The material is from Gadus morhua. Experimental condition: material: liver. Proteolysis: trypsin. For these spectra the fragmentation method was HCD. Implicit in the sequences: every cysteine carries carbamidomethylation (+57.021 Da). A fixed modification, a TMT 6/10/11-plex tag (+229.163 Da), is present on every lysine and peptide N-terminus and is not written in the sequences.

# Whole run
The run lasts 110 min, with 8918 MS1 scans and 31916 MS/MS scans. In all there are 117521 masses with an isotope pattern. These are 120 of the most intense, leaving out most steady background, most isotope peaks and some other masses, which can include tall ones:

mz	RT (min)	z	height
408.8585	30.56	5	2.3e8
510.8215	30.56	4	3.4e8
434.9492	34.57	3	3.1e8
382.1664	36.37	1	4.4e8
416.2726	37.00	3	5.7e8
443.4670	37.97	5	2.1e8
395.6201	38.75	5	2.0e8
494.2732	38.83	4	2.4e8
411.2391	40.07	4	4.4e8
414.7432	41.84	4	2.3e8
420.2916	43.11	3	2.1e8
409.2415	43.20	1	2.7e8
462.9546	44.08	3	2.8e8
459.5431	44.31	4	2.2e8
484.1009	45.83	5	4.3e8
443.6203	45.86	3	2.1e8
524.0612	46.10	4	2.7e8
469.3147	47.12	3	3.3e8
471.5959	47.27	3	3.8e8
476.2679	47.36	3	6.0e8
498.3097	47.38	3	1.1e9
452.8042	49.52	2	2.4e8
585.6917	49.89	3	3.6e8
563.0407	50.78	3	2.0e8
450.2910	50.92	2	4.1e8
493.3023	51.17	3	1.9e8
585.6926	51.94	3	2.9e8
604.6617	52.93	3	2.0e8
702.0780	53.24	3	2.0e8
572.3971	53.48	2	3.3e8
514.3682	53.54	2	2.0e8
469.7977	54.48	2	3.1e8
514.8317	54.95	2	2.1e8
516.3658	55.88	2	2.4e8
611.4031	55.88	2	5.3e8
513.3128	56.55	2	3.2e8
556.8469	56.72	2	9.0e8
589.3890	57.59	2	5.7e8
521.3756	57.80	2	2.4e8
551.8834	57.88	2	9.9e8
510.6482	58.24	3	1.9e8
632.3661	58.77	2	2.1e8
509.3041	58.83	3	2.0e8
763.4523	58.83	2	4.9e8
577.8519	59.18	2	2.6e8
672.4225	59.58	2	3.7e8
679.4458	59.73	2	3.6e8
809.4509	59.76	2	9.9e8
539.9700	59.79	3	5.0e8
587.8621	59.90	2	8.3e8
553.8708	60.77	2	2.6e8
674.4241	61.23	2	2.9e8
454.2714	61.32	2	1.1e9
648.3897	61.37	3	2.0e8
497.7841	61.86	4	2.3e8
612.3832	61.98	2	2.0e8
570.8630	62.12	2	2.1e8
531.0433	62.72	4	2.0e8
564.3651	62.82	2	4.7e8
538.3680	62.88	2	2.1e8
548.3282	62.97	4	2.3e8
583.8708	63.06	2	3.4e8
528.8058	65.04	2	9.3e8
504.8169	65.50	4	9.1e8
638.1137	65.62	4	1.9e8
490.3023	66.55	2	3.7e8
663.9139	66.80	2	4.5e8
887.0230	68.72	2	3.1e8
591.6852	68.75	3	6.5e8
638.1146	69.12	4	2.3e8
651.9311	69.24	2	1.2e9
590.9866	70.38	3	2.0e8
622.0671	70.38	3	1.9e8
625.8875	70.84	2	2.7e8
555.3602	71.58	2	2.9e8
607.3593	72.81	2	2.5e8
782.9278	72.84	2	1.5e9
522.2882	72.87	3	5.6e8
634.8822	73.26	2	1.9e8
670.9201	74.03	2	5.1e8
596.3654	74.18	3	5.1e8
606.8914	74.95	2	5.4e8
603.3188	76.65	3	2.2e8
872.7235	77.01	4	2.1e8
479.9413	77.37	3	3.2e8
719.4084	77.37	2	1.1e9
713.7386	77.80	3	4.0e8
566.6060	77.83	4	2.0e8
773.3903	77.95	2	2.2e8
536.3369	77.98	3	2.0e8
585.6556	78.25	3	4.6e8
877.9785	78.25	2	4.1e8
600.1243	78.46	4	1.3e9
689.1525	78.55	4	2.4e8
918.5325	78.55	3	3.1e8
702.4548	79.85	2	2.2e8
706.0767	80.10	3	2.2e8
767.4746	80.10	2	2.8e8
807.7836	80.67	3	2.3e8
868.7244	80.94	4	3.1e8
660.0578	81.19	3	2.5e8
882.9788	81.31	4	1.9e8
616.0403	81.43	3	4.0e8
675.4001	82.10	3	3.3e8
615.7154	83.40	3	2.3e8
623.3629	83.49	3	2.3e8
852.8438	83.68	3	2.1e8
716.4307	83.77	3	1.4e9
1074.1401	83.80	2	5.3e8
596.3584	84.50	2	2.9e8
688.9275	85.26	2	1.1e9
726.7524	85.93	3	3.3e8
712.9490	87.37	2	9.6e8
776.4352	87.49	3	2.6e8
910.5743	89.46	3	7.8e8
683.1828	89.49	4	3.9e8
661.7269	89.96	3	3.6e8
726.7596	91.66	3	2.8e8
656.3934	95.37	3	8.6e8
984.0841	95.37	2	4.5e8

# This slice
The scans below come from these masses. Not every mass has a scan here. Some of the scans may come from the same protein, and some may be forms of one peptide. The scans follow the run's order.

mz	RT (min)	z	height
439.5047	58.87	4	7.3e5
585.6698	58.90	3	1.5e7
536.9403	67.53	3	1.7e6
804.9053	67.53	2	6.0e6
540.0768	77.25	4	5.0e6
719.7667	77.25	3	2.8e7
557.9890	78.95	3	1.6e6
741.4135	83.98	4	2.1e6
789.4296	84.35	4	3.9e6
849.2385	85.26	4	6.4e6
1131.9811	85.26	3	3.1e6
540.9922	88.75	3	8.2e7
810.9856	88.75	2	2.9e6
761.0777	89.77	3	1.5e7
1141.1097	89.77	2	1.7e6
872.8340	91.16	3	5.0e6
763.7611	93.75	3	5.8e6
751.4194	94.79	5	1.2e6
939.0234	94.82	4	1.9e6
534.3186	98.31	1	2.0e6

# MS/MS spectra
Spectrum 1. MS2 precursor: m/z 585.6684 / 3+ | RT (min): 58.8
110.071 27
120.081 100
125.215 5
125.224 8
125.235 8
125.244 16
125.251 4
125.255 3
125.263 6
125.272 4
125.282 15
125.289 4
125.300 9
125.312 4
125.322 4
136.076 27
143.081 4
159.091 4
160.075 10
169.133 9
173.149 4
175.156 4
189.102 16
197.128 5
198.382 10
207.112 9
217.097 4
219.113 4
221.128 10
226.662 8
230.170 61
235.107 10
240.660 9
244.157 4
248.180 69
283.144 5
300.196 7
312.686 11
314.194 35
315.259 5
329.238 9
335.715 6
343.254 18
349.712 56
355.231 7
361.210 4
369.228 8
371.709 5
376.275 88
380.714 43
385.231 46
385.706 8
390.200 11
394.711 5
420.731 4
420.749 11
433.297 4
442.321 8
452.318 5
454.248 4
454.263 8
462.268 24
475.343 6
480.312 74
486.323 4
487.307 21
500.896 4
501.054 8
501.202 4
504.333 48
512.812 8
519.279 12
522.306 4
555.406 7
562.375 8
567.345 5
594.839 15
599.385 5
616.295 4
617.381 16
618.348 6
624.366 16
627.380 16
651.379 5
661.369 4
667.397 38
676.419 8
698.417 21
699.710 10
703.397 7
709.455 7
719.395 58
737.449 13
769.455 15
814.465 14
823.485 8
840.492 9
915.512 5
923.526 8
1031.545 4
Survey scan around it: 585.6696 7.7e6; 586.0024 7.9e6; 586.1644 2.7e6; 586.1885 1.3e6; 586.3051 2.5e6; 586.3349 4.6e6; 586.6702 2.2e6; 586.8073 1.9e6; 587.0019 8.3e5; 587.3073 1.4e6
Peak labels: 110.071 [imm H] | 120.081 [imm F] | 136.076 [imm Y] | 143.081 [internal AA] | 219.113 [internal FA] | 230.170 [whole tag] | 240.660 [b2++] | 244.157 [y2-NH3++] | 314.194 [b3++] | 315.259 [a1] | 343.254 [b1] | 349.712 [b4++] | 376.275 [y1] | 385.231 [b5++] | 420.749 [b6++] | 452.318 [a2] | 462.268 [b7-H2O++] | 480.312 [b2] | 486.323 [y2-H2O] | 487.307 [y2-NH3] | 504.333 [y2] | 599.385 [a3] | 627.380 [b3] | 667.397 [y3] | 698.417 [b4] | 769.455 [b5] | 814.465 [y4] | 840.492 [b6] | 915.512 [y5] | 923.526 [b7-H2O]
First choice: LHFAAATFYQK
Assignment confidence: 90%
Other candidates: none in contention
Likely also present: SHLGLPVFNSVK, charge 3, m/z 586.03; its peaks: 454.263 [b2] | 475.343 [y2] | 562.375 [y3] | 567.345 [b3] | 624.366 [b4] | 676.419 [y4] | 737.449 [b5] | 823.485 [y5]

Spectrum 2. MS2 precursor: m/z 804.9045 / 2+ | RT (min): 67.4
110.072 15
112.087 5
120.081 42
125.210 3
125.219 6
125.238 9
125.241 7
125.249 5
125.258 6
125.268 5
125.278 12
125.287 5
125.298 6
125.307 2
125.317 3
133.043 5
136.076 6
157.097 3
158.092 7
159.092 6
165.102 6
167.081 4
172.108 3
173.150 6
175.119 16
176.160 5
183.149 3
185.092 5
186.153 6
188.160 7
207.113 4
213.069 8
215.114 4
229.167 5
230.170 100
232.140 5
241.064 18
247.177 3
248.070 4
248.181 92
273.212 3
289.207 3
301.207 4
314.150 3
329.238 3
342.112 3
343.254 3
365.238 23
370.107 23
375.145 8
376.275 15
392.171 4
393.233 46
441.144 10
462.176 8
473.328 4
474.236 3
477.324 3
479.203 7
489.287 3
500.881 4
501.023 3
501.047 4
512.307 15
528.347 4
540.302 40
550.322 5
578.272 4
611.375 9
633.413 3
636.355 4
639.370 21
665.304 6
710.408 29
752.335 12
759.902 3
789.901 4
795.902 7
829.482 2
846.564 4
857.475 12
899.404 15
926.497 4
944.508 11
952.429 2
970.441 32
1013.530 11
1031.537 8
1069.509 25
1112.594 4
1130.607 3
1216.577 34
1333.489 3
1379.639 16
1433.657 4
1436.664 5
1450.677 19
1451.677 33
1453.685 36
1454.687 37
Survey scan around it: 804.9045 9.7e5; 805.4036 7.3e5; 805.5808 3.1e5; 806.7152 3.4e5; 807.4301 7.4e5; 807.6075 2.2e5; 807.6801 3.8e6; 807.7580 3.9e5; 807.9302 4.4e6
Peak labels: 112.087 [imm R-NH3] | 120.081 [imm F] | 133.043 [imm C(cam)] | 136.076 [imm Y] | 158.092 [y1-NH3] | 175.119 [y1] | 215.114 [y2-NH3] | 230.170 [whole tag] | 232.140 [y2] | 248.070 [internal SC] | 365.238 [a1] | 375.145 [y3-NH3] | 392.171 [y3] | 393.233 [b1] | 462.176 [y4-NH3] | 479.203 [y4] | 512.307 [a2] | 540.302 [b2] | 578.272 [y5] | 611.375 [a3] | 639.370 [b3] | 665.304 [y6] | 710.408 [b4] | 752.335 [y7] | 795.902 [precursor-H2O++] | 829.482 [a5] | 857.475 [b5] | 899.404 [y8] | 926.497 [b6-H2O] | 944.508 [b6] | 952.429 [y9-H2O] | 970.441 [y9] | 1013.530 [b7-H2O] | 1031.537 [b7] | 1069.509 [y10] | 1112.594 [b8-H2O] | 1130.607 [b8] | 1216.577 [y11]
First choice: YFVAFSSVSCGR
Assignment confidence: 99%
Other candidates: none in contention

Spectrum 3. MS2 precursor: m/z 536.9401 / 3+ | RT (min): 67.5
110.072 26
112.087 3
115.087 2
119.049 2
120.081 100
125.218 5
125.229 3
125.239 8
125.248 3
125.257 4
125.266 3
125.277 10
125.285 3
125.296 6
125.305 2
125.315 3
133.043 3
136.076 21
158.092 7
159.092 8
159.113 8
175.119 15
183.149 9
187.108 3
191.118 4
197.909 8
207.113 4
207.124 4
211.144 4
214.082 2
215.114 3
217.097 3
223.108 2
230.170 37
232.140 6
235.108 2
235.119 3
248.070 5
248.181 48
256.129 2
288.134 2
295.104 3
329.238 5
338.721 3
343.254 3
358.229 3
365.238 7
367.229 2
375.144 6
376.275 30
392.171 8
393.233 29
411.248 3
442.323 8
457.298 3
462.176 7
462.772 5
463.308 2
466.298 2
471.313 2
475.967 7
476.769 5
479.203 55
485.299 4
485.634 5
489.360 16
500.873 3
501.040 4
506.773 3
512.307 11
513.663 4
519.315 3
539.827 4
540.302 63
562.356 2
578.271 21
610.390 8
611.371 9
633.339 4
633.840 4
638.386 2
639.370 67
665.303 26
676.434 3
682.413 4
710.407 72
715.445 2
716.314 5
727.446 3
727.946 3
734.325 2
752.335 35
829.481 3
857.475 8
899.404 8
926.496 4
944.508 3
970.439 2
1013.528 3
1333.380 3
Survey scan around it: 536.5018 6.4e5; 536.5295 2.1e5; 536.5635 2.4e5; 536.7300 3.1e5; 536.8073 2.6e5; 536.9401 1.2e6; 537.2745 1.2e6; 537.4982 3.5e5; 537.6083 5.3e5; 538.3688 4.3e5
Same neutral mass as scan 2, at another charge and at about the same time. Recurring here: scan 2's y2, y3, y4, y5, y6, y7, y8 and y9.
Peak labels: 112.087 [imm R-NH3] | 120.081 [imm F] | 133.043 [imm C(cam)] | 136.076 [imm Y] | 158.092 [y1-NH3] | 159.113 [internal SV-CO] | 175.119 [y1] | 187.108 [internal SV] | 207.113 [internal FS-CO] | 215.114 [y2-NH3] | 217.097 [internal FS-H2O] | 230.170 [whole tag] | 232.140 [y2] | 235.108 [internal FS] | 248.070 [internal SC] | 365.238 [a1] | 375.144 [y3-NH3] | 392.171 [y3] | 393.233 [b1] | 462.176 [y4-NH3] | 479.203 [y4] | 512.307 [a2] | 540.302 [b2] | 578.271 [y5] | 611.371 [a3] | 639.370 [b3] | 665.303 [y6] | 682.413 [a4] | 710.407 [b4] | 734.325 [y7-H2O] | 752.335 [y7] | 829.481 [a5] | 857.475 [b5] | 899.404 [y8] | 926.496 [b6-H2O] | 944.508 [b6] | 970.439 [y9] | 1013.528 [b7-H2O]
First choice: YFVAFSSVSCGR
Assignment confidence: 99%
Other candidates: none in contention

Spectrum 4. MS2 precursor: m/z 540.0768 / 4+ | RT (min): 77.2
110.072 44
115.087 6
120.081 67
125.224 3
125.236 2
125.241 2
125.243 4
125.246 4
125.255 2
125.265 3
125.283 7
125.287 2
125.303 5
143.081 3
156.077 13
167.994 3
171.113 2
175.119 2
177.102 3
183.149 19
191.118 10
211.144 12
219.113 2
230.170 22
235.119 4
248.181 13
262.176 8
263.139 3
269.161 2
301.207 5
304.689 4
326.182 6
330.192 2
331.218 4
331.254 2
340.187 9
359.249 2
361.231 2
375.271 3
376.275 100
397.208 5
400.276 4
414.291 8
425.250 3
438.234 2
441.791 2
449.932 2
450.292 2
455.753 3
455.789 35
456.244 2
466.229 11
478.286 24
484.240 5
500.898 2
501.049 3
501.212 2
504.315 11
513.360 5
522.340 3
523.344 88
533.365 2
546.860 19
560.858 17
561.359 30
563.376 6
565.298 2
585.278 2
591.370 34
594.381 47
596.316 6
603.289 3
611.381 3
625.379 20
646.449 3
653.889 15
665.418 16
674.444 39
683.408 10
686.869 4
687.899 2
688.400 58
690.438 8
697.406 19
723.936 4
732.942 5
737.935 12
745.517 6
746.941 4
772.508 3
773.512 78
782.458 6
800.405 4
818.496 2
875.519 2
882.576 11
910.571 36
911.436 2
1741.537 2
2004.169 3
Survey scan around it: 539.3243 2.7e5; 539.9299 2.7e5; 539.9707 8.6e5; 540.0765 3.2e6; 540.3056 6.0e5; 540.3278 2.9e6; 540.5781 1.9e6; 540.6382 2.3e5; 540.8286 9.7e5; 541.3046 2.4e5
Peak labels: 110.072 [imm H] | 115.087 [internal AA-CO] | 120.081 [imm F] | 143.081 [internal AA] | 171.113 [internal VA] | 183.149 [internal PI-CO] | 191.118 [internal AF-CO] | 211.144 [internal PI] | 219.113 [internal AF] | 230.170 [whole tag] | 235.119 [internal HP] | 262.176 [y2++] | 301.207 [b1] | 340.187 [internal PIE] | 359.249 [y1-NH3] | 376.275 [y1] | 397.208 [internal PIEG] | 414.291 [b2] | 455.789 [b6++] | 484.240 [internal PIEGS] | 504.315 [b7++] | 523.344 [y2] | 533.365 [a3] | 560.858 [b8++] | 561.359 [b3] | 594.381 [y3] | 625.379 [b9++] | 646.449 [a4] | 653.889 [b10++] | 665.418 [y4] | 674.444 [b4] | 688.400 [b11-H2O++] | 697.406 [b11++] | 737.935 [b12-H2O++] | 745.517 [a5] | 746.941 [b12++] | 773.512 [b5] | 782.458 [b13++] | 882.576 [a6] | 910.571 [b6]
First choice: ALFLVHPIEGSVAAFK
Assignment confidence: 99%
Other candidates: none in contention

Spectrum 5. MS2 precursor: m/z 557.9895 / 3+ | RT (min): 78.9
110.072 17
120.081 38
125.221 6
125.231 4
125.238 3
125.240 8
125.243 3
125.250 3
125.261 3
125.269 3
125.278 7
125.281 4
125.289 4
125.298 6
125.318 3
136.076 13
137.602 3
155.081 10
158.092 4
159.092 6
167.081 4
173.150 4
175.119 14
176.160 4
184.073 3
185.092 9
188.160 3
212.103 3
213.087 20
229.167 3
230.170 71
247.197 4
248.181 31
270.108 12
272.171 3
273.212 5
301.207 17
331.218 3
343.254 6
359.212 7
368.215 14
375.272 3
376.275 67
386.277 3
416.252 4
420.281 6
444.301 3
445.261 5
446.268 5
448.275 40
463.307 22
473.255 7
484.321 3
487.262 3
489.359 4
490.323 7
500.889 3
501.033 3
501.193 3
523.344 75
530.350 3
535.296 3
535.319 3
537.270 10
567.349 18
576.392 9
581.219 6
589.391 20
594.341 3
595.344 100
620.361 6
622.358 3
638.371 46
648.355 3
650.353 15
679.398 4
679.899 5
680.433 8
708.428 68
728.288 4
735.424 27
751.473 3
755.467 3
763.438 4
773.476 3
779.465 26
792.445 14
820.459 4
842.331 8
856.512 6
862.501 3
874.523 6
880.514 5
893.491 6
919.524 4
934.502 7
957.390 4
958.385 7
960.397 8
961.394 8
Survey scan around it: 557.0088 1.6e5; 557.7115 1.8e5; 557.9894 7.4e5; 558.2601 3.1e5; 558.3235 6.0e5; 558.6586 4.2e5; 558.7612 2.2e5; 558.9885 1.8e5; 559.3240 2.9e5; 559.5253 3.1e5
Peak labels: 120.081 [imm F] | 155.081 [internal GP] | 185.092 [internal PD-CO] | 213.087 [internal PD] | 230.170 [whole tag] | 270.108 [internal GPD] | 273.212 [a1] | 301.207 [b1] | 359.212 [y4-H2O++] | 368.215 [y4++] | 376.275 [y1] | 420.281 [a2] | 448.275 [b2] | 523.344 [y2] | 567.349 [a3] | 595.344 [b3] | 620.361 [y3-H2O] | 638.371 [y3] | 680.433 [a4] | 708.428 [b4] | 735.424 [y4] | 751.473 [a5] | 779.465 [b5] | 792.445 [y5] | 862.501 [b6-H2O] | 880.514 [b6] | 893.491 [y6] | 919.524 [b7-H2O]
First choice: AFFLATGPDFK
Assignment confidence: 99%
Other candidates: none in contention

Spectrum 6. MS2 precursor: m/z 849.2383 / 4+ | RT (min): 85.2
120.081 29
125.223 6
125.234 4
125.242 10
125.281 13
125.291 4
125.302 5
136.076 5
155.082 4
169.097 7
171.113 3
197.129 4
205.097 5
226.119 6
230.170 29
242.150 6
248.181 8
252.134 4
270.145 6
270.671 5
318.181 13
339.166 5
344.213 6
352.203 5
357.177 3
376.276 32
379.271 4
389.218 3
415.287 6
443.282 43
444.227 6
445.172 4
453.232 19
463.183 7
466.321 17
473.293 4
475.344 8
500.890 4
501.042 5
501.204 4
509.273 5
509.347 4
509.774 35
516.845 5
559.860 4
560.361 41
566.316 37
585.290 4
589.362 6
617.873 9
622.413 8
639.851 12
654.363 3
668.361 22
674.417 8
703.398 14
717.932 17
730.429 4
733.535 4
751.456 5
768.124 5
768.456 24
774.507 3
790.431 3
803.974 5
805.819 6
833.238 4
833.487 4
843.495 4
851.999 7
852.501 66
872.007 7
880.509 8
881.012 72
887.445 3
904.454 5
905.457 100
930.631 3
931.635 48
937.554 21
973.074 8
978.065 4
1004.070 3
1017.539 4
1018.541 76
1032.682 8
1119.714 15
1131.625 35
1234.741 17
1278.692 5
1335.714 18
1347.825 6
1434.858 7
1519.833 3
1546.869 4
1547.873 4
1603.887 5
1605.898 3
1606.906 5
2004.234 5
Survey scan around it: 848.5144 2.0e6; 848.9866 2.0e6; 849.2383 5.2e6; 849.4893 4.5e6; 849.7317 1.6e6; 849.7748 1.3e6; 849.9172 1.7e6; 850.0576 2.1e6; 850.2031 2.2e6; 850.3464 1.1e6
Peak labels: 120.081 [imm F] | 136.076 [imm Y] | 155.082 [internal GP] | 169.097 [internal PA] | 171.113 [internal GL] | 197.129 [internal VP] | 205.097 [internal FG] | 226.119 [internal GPA] | 230.170 [whole tag] | 242.150 [internal GLA] | 252.134 [internal PAT-H2O] | 270.145 [internal PAT] | 318.181 [internal LFG] | 344.213 [b1] | 357.177 [internal PATS] | 376.276 [y1] | 389.218 [internal FGLA] | 415.287 [a2] | 443.282 [b2] | 463.183 [internal PYSD] | 466.321 [y4++] | 516.845 [y5++] | 560.361 [y6++] | 585.290 [internal PATSLD] | 617.873 [y7++] | 674.417 [y8++] | 703.398 [b4] | 717.932 [y9++] | 733.535 [y2] | 768.456 [y10++] | 790.431 [b5] | 803.974 [y11++] | 843.495 [y12-H2O++] | 852.501 [y12++] | 872.007 [y13-H2O++] | 881.012 [y13++] | 887.445 [b6-H2O] | 905.457 [b6] | 931.635 [y4] | 937.554 [y14++] | 973.074 [y15++] | 1018.541 [b7] | 1032.682 [y5] | 1119.714 [y6] | 1131.625 [b8] | 1234.741 [y7] | 1278.692 [b9] | 1335.714 [b10] | 1347.825 [y8] | 1434.858 [y9] | 1519.833 [b12]
First choice: NVPYSDLLFGLALGPATSLDSTPTKK via the M+1 peak
Assignment confidence: 99%
Other candidates: none in contention

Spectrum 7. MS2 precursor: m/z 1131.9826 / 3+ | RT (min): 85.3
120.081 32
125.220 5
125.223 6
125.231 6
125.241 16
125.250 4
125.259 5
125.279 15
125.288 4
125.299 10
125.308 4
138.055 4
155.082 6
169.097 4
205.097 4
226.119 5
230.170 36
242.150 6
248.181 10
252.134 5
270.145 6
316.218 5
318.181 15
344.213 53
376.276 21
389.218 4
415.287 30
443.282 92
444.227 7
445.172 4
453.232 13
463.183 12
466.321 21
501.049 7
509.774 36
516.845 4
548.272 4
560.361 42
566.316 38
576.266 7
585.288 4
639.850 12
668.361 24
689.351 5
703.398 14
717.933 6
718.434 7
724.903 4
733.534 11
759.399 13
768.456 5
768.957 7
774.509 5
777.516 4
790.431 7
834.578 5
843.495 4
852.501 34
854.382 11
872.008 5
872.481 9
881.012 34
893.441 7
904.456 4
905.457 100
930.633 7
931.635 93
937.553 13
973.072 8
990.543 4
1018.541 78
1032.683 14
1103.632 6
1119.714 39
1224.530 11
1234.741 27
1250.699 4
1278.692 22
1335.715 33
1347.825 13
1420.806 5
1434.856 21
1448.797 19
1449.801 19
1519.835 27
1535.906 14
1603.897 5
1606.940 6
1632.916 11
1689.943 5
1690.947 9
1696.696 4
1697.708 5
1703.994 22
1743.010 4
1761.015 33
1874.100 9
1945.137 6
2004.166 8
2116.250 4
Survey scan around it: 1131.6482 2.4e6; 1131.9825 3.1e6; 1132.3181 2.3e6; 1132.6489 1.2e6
Peak labels: 120.081 [imm F] | 155.082 [internal GP] | 169.097 [internal PA] | 205.097 [internal FG] | 226.119 [internal GPA] | 230.170 [whole tag] | 242.150 [internal GLA] | 252.134 [internal PAT-H2O] | 270.145 [internal PAT] | 316.218 [a1] | 318.181 [internal LFG] | 344.213 [b1] | 376.276 [y1] | 389.218 [internal FGLA] | 415.287 [a2] | 443.282 [b2] | 463.183 [internal PYSD] | 466.321 [y4++] | 516.845 [y5++] | 560.361 [y6++] | 576.266 [internal PYSDL] | 585.288 [internal PATSLD] | 689.351 [internal PYSDLL] | 703.398 [b4] | 717.933 [y9++] | 718.434 [y9++ isotope] | 733.534 [y2] | 768.456 [y10++] | 768.957 [y10++ isotope] | 790.431 [b5] | 834.578 [y3] | 843.495 [y12-H2O++] | 852.501 [y12++] | 872.008 [y13-H2O++] | 881.012 [y13++] | 905.457 [b6] | 931.635 [y4] | 937.553 [y14++] | 973.072 [y15++] | 990.543 [a7] | 1018.541 [b7] | 1032.683 [y5] | 1119.714 [y6] | 1234.741 [y7] | 1250.699 [a9] | 1278.692 [b9] | 1335.715 [b10] | 1347.825 [y8] | 1420.806 [a11] | 1434.856 [y9] | 1448.797 [b11] | 1449.801 [b11 isotope] | 1519.835 [b12] | 1535.906 [y10] | 1606.940 [y11] | 1632.916 [b13] | 1689.943 [b14] | 1690.947 [b14 isotope] | 1703.994 [y12] | 1743.010 [y13-H2O] | 1761.015 [y13] | 1874.100 [y14] | 1945.137 [y15]
First choice: NVPYSDLLFGLALGPATSLDSTPTKK via the M+1 peak
Assignment confidence: 99%
Other candidates: none in contention

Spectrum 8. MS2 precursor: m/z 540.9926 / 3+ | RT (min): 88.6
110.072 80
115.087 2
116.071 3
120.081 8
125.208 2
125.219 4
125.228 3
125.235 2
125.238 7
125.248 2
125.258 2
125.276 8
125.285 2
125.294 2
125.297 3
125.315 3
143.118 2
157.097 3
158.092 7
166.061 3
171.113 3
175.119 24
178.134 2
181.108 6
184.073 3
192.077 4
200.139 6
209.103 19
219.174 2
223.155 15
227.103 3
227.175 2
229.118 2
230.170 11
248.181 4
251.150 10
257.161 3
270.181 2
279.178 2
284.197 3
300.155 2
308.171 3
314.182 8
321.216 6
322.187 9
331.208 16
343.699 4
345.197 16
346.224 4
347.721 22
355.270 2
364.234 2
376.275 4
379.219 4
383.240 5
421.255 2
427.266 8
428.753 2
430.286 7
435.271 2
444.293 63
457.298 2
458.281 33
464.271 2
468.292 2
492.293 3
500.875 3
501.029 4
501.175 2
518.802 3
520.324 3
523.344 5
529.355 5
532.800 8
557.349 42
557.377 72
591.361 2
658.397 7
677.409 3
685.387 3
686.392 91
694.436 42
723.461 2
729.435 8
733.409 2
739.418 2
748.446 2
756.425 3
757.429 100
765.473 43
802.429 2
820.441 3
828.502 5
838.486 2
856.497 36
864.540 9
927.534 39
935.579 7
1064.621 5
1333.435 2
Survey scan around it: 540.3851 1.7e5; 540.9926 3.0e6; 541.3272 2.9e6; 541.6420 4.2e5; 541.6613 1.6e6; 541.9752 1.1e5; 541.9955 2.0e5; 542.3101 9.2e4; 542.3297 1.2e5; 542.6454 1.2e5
Peak labels: 110.072 [imm H] | 143.118 [internal AV-CO] | 157.097 [internal GV] | 158.092 [y1-NH3] | 171.113 [internal AV] | 175.119 [y1] | 181.108 [internal AH-CO] | 209.103 [internal AH] | 223.155 [internal HI-CO] | 227.175 [internal IL] | 229.118 [internal VE] | 230.170 [whole tag] | 251.150 [internal HI] | 257.161 [y2-NH3] | 270.181 [internal LGV] | 284.197 [internal ILG] | 300.155 [internal VEA] | 308.171 [internal VAH] | 314.182 [y3-NH3] | 322.187 [internal AHI] | 331.208 [y3] | 345.197 [b1] | 347.721 [y6++] | 364.234 [internal HIL] | 383.240 [y7++] | 421.255 [internal VAHI] | 427.266 [y4-NH3] | 430.286 [a2] | 435.271 [internal AHIL] | 444.293 [y4] | 458.281 [b2] | 468.292 [y9++] | 529.355 [a3] | 532.800 [b8++] | 557.349 [b3] | 557.377 [y5] | 658.397 [a4] | 677.409 [y6-NH3] | 686.392 [b4] | 694.436 [y6] | 729.435 [a5] | 739.418 [b5-H2O] | 748.446 [y7-NH3] | 757.429 [b5] | 765.473 [y7] | 828.502 [a6] | 838.486 [b6-H2O] | 856.497 [b6] | 864.540 [y8] | 927.534 [b7] | 935.579 [y9] | 1064.621 [y10]
First choice: DLVEAVAHILGVR
Assignment confidence: 99%
Other candidates: none in contention

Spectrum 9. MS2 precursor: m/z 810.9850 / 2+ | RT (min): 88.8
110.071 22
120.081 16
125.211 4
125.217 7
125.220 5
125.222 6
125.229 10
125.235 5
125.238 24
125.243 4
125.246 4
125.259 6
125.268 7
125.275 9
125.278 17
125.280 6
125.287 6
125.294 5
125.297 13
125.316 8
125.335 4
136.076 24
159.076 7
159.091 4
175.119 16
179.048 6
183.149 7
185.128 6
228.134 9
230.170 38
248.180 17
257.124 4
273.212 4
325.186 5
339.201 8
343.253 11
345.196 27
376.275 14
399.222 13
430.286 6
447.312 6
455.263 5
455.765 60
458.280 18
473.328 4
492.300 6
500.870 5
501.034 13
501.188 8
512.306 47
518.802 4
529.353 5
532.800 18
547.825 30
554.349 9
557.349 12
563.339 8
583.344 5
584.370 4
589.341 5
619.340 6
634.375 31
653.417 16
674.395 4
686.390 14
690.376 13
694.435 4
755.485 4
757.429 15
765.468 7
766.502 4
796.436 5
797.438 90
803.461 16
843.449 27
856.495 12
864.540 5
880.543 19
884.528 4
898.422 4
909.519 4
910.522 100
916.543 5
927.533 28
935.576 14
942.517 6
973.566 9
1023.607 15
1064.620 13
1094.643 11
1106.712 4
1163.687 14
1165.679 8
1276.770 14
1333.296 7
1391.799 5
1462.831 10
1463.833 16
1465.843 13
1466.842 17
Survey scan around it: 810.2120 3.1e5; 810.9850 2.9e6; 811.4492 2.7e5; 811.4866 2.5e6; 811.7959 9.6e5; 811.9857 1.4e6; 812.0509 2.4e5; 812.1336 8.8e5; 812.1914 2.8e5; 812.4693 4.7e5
Same neutral mass as scan 8, in a different charge state and at about the same time. Recurring here: that scan's b7, b8++, y1, y6, y7, y8, y9 and y10.
Peak labels: 110.071 [imm H] | 175.119 [y1] | 230.170 [whole tag] | 345.196 [b1] | 399.222 [internal VEAV] | 430.286 [a2] | 458.280 [b2] | 529.353 [a3] | 532.800 [b8++] | 557.349 [b3] | 589.341 [b9++] | 674.395 [b11++] | 686.390 [b4] | 694.435 [y6] | 757.429 [b5] | 765.468 [y7] | 856.495 [b6] | 864.540 [y8] | 909.519 [b7-H2O] | 927.533 [b7] | 935.576 [y9] | 1064.620 [y10] | 1163.687 [y11] | 1276.770 [y12]
First choice: DLVEAVAHILGVR
Assignment confidence: 99%
Other candidates: none in contention
Likely also present: LPNVINILQQEVPIQICGR, charge 3, m/z 811.80; its peaks: 554.349 [b3] | 653.417 [b4] | 766.502 [b5] | 843.449 [y7] | 880.543 [b6] | 942.517 [y8] | 1106.712 [b8]

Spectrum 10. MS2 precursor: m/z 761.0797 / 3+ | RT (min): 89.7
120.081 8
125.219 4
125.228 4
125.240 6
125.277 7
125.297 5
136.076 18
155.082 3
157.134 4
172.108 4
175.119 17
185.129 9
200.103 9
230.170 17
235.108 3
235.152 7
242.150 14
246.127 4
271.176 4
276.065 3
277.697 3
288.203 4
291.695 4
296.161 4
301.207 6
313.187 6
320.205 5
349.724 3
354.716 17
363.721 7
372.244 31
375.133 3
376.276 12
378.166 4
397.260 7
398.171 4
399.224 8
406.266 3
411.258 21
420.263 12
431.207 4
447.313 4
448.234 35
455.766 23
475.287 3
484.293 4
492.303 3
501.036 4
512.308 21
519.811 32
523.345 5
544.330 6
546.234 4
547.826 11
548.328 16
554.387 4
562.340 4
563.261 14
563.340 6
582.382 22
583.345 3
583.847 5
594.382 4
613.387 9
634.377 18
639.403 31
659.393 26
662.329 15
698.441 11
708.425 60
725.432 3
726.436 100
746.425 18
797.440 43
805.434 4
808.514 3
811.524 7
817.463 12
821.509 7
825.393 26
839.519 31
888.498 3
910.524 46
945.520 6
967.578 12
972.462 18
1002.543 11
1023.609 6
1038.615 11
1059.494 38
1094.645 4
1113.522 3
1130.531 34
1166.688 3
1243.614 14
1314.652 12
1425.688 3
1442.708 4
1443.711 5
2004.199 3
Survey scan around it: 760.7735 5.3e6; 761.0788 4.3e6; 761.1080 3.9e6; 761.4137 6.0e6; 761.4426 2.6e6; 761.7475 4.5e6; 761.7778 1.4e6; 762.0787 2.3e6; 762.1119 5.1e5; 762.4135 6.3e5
Peak labels: 120.081 [imm F] | 136.076 [imm Y] | 157.134 [internal AL-CO] | 172.108 [internal QA-CO] | 175.119 [y1] | 185.129 [internal AL] | 200.103 [internal QA] | 230.170 [whole tag] | 235.108 [internal SF] | 242.150 [internal IQ] | 271.176 [y2-NH3] | 276.065 [internal DC] | 288.203 [y2] | 301.207 [b1] | 313.187 [internal IQA] | 372.244 [b2] | 375.133 [internal VDC] | 378.166 [internal YVD] | 398.171 [internal SFY] | 431.207 [y3-NH3] | 448.234 [y3] | 546.234 [y4-NH3] | 554.387 [a4] | 563.261 [y4] | 582.382 [b4] | 639.403 [b5] | 662.329 [y5] | 698.441 [a6] | 708.425 [b6-H2O] | 726.436 [b6] | 811.524 [a7] | 821.509 [b7-H2O] | 825.393 [y6] | 839.519 [b7] | 967.578 [b8] | 972.462 [y7] | 1038.615 [b9] | 1059.494 [y8] | 1130.531 [y9] | 1243.614 [y10] | 1314.652 [y11] | 1425.688 [y12-NH3] | 1442.708 [y12] | 1443.711 [y12 isotope]
First choice: AAPLGSIQALASFYVDCIR
Assignment confidence: 99%
Other candidates: none in contention

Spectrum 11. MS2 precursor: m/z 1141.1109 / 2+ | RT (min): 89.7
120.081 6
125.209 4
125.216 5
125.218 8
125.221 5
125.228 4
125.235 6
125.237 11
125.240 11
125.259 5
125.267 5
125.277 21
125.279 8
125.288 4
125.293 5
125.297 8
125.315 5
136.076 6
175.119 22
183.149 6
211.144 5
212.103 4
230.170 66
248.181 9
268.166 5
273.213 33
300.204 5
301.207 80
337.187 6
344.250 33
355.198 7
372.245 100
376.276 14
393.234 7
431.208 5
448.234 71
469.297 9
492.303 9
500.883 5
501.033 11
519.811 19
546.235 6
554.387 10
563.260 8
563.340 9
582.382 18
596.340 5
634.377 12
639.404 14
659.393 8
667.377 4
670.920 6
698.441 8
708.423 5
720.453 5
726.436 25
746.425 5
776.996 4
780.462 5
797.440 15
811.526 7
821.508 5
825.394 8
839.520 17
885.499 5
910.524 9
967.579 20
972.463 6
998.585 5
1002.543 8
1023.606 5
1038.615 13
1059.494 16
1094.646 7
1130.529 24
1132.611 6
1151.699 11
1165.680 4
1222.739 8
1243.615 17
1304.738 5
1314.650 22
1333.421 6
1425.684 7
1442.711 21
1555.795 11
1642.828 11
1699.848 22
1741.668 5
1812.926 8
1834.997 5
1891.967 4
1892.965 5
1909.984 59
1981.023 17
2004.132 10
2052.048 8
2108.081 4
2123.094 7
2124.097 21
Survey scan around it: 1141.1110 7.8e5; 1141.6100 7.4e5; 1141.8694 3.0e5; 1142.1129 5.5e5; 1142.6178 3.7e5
The same neutral mass as scan 10, at another charge and at about the same time. Shared peaks include scan 10's y4, y6, y7, y8, y9, y10, y11 and y12.
Peak labels: 120.081 [imm F] | 136.076 [imm Y] | 175.119 [y1] | 183.149 [internal PL-CO] | 211.144 [internal PL] | 230.170 [whole tag] | 268.166 [internal PLG] | 273.213 [a1] | 301.207 [b1] | 344.250 [a2] | 355.198 [internal PLGS] | 372.245 [b2] | 431.208 [y3-NH3] | 448.234 [y3] | 469.297 [b3] | 546.235 [y4-NH3] | 554.387 [a4] | 563.260 [y4] | 582.382 [b4] | 596.340 [internal PLGSIQ] | 639.404 [b5] | 698.441 [a6] | 708.423 [b6-H2O] | 726.436 [b6] | 811.526 [a7] | 821.508 [b7-H2O] | 825.394 [y6] | 839.520 [b7] | 967.579 [b8] | 972.463 [y7] | 1038.615 [b9] | 1059.494 [y8] | 1130.529 [y9] | 1132.611 [precursor-NH3++] | 1151.699 [b10] | 1222.739 [b11] | 1243.615 [y10] | 1314.650 [y11] | 1425.684 [y12-NH3] | 1442.711 [y12] | 1555.795 [y13] | 1642.828 [y14] | 1699.848 [y15] | 1812.926 [y16] | 1891.967 [y17-H2O] | 1892.965 [y17-NH3] | 1909.984 [y17] | 1981.023 [y18]
First choice: AAPLGSIQALASFYVDCIR
Assignment confidence: 99%
Other candidates: none in contention

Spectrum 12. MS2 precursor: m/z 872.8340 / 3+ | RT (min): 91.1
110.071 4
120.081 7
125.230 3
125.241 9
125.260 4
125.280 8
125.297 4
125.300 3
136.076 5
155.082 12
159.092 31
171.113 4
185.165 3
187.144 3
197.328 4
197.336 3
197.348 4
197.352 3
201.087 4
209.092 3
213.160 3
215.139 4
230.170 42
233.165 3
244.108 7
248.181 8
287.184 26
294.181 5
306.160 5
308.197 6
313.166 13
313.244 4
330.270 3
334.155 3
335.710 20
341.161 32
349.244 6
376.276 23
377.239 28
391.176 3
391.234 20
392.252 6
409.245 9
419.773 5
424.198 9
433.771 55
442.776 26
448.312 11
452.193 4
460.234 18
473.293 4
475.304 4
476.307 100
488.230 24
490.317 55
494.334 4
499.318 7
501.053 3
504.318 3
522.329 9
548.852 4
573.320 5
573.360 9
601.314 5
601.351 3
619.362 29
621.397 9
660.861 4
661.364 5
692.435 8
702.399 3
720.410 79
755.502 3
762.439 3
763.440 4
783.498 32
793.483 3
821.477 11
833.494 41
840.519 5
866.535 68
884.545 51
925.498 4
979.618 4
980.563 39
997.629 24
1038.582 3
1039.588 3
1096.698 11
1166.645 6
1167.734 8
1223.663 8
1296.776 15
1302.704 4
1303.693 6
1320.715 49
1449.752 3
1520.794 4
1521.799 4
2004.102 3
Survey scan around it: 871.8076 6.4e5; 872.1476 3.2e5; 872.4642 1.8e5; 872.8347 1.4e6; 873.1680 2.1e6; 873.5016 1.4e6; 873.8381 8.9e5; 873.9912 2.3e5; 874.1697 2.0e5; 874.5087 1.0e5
Peak labels: 120.081 [imm F] | 155.082 [internal PG] | 159.092 [imm W] | 171.113 [internal VA] | 185.165 [internal LV-CO] | 187.144 [internal LT-CO] | 201.087 [internal AE] | 213.160 [internal LV] | 215.139 [internal LT] | 230.170 [whole tag] | 244.108 [internal GW] | 294.181 [internal VPP] | 306.160 [internal WF-CO] | 308.197 [internal PPL] | 334.155 [internal WF] | 341.161 [internal PGW] | 349.244 [a1] | 376.276 [y1] | 377.239 [b1] | 391.176 [internal GWF] | 409.245 [internal PPLT] | 448.312 [a2] | 473.293 [y2-NH3] | 476.307 [b2] | 488.230 [internal PGWF] | 490.317 [y2] | 522.329 [internal PPLTL] | 573.360 [b3] | 601.314 [internal PGWFI] | 601.351 [y3-H2O] | 619.362 [y3] | 621.397 [internal PPLTLV] | 660.861 [y9++] | 661.364 [y9++ isotope] | 702.399 [y4-H2O] | 720.410 [y4] | 755.502 [a5] | 783.498 [b5] | 833.494 [y5] | 866.535 [b6-H2O] | 884.545 [b6] | 979.618 [b7-H2O] | 980.563 [y6] | 997.629 [b7] | 1096.698 [b8] | 1166.645 [y7] | 1167.734 [b9] | 1223.663 [y8] | 1296.776 [b10] | 1302.704 [y9-H2O] | 1303.693 [y9-NH3] | 1320.715 [y9] | 1449.752 [y10] | 1520.794 [y11] | 1521.799 [y11 isotope]
First choice: FVPPLTLVAEPGWFITENK
Assignment confidence: 99%
Other candidates: none in contention

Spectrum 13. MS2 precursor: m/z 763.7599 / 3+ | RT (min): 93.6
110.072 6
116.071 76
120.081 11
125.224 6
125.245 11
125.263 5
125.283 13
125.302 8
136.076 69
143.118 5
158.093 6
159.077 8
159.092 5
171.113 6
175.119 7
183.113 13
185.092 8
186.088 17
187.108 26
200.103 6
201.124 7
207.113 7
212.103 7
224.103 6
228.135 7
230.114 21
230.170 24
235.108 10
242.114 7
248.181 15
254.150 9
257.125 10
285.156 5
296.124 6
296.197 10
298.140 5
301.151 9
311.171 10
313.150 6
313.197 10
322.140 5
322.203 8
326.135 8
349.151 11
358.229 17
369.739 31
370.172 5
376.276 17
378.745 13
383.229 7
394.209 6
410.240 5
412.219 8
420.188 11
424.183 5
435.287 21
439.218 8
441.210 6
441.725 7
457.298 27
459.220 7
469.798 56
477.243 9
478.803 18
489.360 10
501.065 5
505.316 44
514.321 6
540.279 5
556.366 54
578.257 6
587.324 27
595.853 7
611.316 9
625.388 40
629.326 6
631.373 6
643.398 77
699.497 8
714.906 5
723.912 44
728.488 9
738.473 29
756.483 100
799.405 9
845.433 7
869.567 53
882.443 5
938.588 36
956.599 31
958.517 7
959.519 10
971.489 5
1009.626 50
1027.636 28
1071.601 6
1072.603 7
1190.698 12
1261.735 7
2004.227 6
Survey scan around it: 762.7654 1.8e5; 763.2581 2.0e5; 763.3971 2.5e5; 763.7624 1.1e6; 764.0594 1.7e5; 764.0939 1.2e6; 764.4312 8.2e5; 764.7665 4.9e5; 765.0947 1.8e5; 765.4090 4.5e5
Peak labels: 116.071 [y1] | 136.076 [imm Y] | 143.118 [internal AV-CO] | 158.093 [internal AN-CO] | 159.077 [internal SA] | 171.113 [internal AV] | 183.113 [internal SL-H2O] | 186.088 [internal AN] | 187.108 [y2] | 200.103 [internal QA] | 201.124 [internal SL] | 207.113 [internal AY-CO] | 212.103 [internal TQ-H2O] | 228.135 [internal AVG] | 230.114 [internal TQ] | 230.170 [whole tag] | 235.108 [internal AY] | 257.125 [internal ANA] | 285.156 [internal NAV] | 298.140 [y3-NH3] | 301.151 [internal TQA] | 322.140 [internal SAY] | 349.151 [internal YAN] | 358.229 [b1] | 420.188 [internal AYAN] | 457.298 [b2] | 556.366 [b3] | 625.388 [b4-H2O] | 643.398 [b4] | 728.488 [a5] | 738.473 [b5-H2O] | 756.483 [b5] | 869.567 [b6] | 938.588 [b7-H2O] | 956.599 [b7] | 1009.626 [b8-H2O] | 1027.636 [b8] | 1190.698 [b9] | 1261.735 [b10]
First choice: QVVSLLSAYANAVGLGTTQAP
Assignment confidence: 99%
Other candidates: none in contention
Likely also present: ELDPDTAM(ox)VLINYVFFR, charge 3, m/z 763.40; its peaks: 175.119 [y1] | 587.324 [b3] | 799.405 [b5] | 845.433 [y6] | 958.517 [y7] | 971.489 [b7] | 1071.601 [y8]

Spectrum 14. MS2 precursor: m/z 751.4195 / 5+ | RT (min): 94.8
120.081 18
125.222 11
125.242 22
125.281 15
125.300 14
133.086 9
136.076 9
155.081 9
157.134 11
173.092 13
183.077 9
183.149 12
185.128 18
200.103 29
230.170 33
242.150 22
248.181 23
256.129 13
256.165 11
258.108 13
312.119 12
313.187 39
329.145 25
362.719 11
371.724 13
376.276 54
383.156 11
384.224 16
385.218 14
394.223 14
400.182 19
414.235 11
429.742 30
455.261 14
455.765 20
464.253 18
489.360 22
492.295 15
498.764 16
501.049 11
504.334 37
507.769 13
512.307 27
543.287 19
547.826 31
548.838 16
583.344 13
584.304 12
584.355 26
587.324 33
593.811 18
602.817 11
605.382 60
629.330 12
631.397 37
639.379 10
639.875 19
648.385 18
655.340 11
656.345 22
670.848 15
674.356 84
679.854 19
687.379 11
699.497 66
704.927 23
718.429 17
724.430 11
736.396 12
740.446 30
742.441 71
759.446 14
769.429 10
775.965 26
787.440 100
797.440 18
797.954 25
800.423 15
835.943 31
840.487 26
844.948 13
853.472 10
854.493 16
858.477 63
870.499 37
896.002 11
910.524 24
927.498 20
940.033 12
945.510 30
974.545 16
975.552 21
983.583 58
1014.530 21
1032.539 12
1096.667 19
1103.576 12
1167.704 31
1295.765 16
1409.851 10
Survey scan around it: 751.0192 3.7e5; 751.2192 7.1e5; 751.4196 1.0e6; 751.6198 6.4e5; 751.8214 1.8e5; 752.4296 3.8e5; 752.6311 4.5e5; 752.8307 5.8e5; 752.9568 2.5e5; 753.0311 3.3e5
Peak labels: 155.081 [internal AT-H2O] | 157.134 [internal LA-CO] | 173.092 [internal AT] | 185.128 [internal LA] | 200.103 [internal QA] | 230.170 [whole tag] | 242.150 [internal LQ] | 256.165 [internal AIA] | 258.108 [internal QE] | 313.187 [internal LQA] | 329.145 [internal AQE] | 362.719 [y4-H2O++] | 371.724 [y4++] | 376.276 [y1] | 384.224 [internal QAIA] | 400.182 [internal AAQE] | 414.235 [internal ATLQ] | 492.295 [y6++] | 504.334 [y2] | 548.838 [y7++] | 584.355 [y8++] | 587.324 [b3] | 605.382 [y3] | 639.379 [y9-H2O++] | 639.875 [y9-NH3++] | 648.385 [y9++] | 656.345 [b4-H2O] | 674.356 [b4] | 704.927 [y10++] | 724.430 [y4-H2O] | 740.446 [y11++] | 742.441 [y4] | 759.446 [a5] | 769.429 [b5-H2O] | 775.965 [y12++] | 787.440 [b5] | 840.487 [y13++] | 853.472 [y5-NH3] | 858.477 [b6] | 870.499 [y5] | 896.002 [y14-NH3++] | 927.498 [b7-H2O] | 940.033 [y15++] | 945.510 [b7] | 975.552 [y16++] | 983.583 [y6] | 1014.530 [b8-H2O] | 1032.539 [b8] | 1096.667 [y7] | 1103.576 [b9] | 1167.704 [y8] | 1295.765 [y9]
First choice: LEDSLASSATATLQAIAAQEAALQAILQHTQK via the M+2 peak
Assignment confidence: 99%
Other candidates: none in contention

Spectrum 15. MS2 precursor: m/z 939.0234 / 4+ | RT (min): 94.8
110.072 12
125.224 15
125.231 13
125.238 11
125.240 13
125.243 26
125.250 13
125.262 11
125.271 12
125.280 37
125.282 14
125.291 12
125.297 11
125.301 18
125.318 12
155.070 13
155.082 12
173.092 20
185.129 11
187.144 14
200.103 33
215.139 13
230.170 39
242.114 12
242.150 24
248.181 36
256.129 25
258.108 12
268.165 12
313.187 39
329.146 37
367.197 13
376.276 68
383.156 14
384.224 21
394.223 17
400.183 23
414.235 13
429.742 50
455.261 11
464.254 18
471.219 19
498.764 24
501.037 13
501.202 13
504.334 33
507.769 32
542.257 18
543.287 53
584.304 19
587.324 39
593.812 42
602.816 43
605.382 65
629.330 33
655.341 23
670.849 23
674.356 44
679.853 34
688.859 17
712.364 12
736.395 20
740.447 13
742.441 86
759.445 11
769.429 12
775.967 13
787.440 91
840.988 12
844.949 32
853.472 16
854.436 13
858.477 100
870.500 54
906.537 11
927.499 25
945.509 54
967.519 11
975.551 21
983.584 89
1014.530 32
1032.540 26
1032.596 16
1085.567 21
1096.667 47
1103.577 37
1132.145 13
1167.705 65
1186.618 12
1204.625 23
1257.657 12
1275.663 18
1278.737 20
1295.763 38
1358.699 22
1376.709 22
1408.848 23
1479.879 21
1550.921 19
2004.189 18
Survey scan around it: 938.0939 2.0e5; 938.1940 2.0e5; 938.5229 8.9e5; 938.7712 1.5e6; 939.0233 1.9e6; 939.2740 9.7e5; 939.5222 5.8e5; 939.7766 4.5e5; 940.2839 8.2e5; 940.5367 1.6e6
Peak labels: 110.072 [imm H] | 155.082 [internal AT-H2O] | 173.092 [internal AT] | 185.129 [internal LA] | 187.144 [internal TL-CO] | 200.103 [internal QA] | 215.139 [internal TL] | 230.170 [whole tag] | 242.150 [internal LQ] | 258.108 [internal QE] | 313.187 [internal LQA] | 329.146 [internal AQE] | 376.276 [y1] | 384.224 [internal QAIA] | 400.183 [internal AAQE] | 414.235 [internal ATLQ] | 504.334 [y2] | 587.324 [b3] | 605.382 [y3] | 674.356 [b4] | 740.447 [y11++] | 742.441 [y4] | 759.445 [a5] | 769.429 [b5-H2O] | 775.967 [y12++] | 787.440 [b5] | 853.472 [y5-NH3] | 858.477 [b6] | 870.500 [y5] | 927.499 [b7-H2O] | 945.509 [b7] | 975.551 [y16++] | 983.584 [y6] | 1014.530 [b8-H2O] | 1032.540 [b8] | 1085.567 [b9-H2O] | 1096.667 [y7] | 1103.577 [b9] | 1167.705 [y8] | 1186.618 [b10-H2O] | 1204.625 [b10] | 1257.657 [b11-H2O] | 1275.663 [b11] | 1278.737 [y9-NH3] | 1295.763 [y9] | 1358.699 [b12-H2O] | 1376.709 [b12] | 1408.848 [y10] | 1479.879 [y11] | 1550.921 [y12]
First choice: LEDSLASSATATLQAIAAQEAALQAILQHTQK via the M+2 peak
Assignment confidence: 99%
Other candidates: none in contention

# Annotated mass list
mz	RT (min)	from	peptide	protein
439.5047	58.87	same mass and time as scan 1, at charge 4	LHFAAATFYQK	Fatty acid synthase (A0A8C5A6L5)
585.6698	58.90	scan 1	LHFAAATFYQK	Fatty acid synthase (A0A8C5A6L5)
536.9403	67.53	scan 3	YFVAFSSVSCGR	Fatty acid synthase (A0A8C5A6L5)
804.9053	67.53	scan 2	YFVAFSSVSCGR	Fatty acid synthase (A0A8C5A6L5)
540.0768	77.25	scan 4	ALFLVHPIEGSVAAFK	Fatty acid synthase (A0A8C5A6L5)
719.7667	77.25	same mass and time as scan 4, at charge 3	ALFLVHPIEGSVAAFK	Fatty acid synthase (A0A8C5A6L5)
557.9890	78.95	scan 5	AFFLATGPDFK	ENPP6
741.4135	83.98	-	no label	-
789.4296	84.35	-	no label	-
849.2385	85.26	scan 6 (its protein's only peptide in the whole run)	NVPYSDLLFGLALGPATSLDSTPTKK via the M+1 peak	immt (rests on one peptide)
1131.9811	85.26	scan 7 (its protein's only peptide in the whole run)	NVPYSDLLFGLALGPATSLDSTPTKK via the M+1 peak	immt (rests on one peptide)
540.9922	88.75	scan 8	DLVEAVAHILGVR	Fatty acid synthase (A0A8C5A6L5)
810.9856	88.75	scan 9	DLVEAVAHILGVR	Fatty acid synthase (A0A8C5A6L5)
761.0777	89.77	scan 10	AAPLGSIQALASFYVDCIR	Fatty acid synthase (A0A8C5A6L5)
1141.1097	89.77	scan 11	AAPLGSIQALASFYVDCIR	Fatty acid synthase (A0A8C5A6L5)
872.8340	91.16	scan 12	FVPPLTLVAEPGWFITENK	ENPP6
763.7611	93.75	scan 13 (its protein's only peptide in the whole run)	QVVSLLSAYANAVGLGTTQAP	immt (rests on one peptide)
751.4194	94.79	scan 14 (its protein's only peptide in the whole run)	LEDSLASSATATLQAIAAQEAALQAILQHTQK via the M+2 peak	immt (rests on one peptide)
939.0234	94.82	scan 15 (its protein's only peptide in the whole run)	LEDSLASSATATLQAIAAQEAALQAILQHTQK via the M+2 peak	immt (rests on one peptide)
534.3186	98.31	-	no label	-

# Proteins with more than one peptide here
- Scans 1, 2, 3, 4, 8, 9, 10 and 11: 5 peptides of Fatty acid synthase (A0A8C5A6L5). These scans cover residues 2043-2054, 2155-2167, 2271-2286, 2304-2322 and 2441-2451 of its 2532 residues.
- Scans 5 and 12: 2 peptides of glycerophosphocholine cholinephosphodiesterase (ENPP6, A0A8C5FSV0). These scans cover residues 333-351 and 382-392 of its 459 residues.
- Scans 6, 7, 13, 14 and 15: 3 peptides of MICOS complex subunit MIC60 (immt, A0A8C5A3Q7). These scans cover residues 76-101, 234-265 and 739-759 of its 759 residues.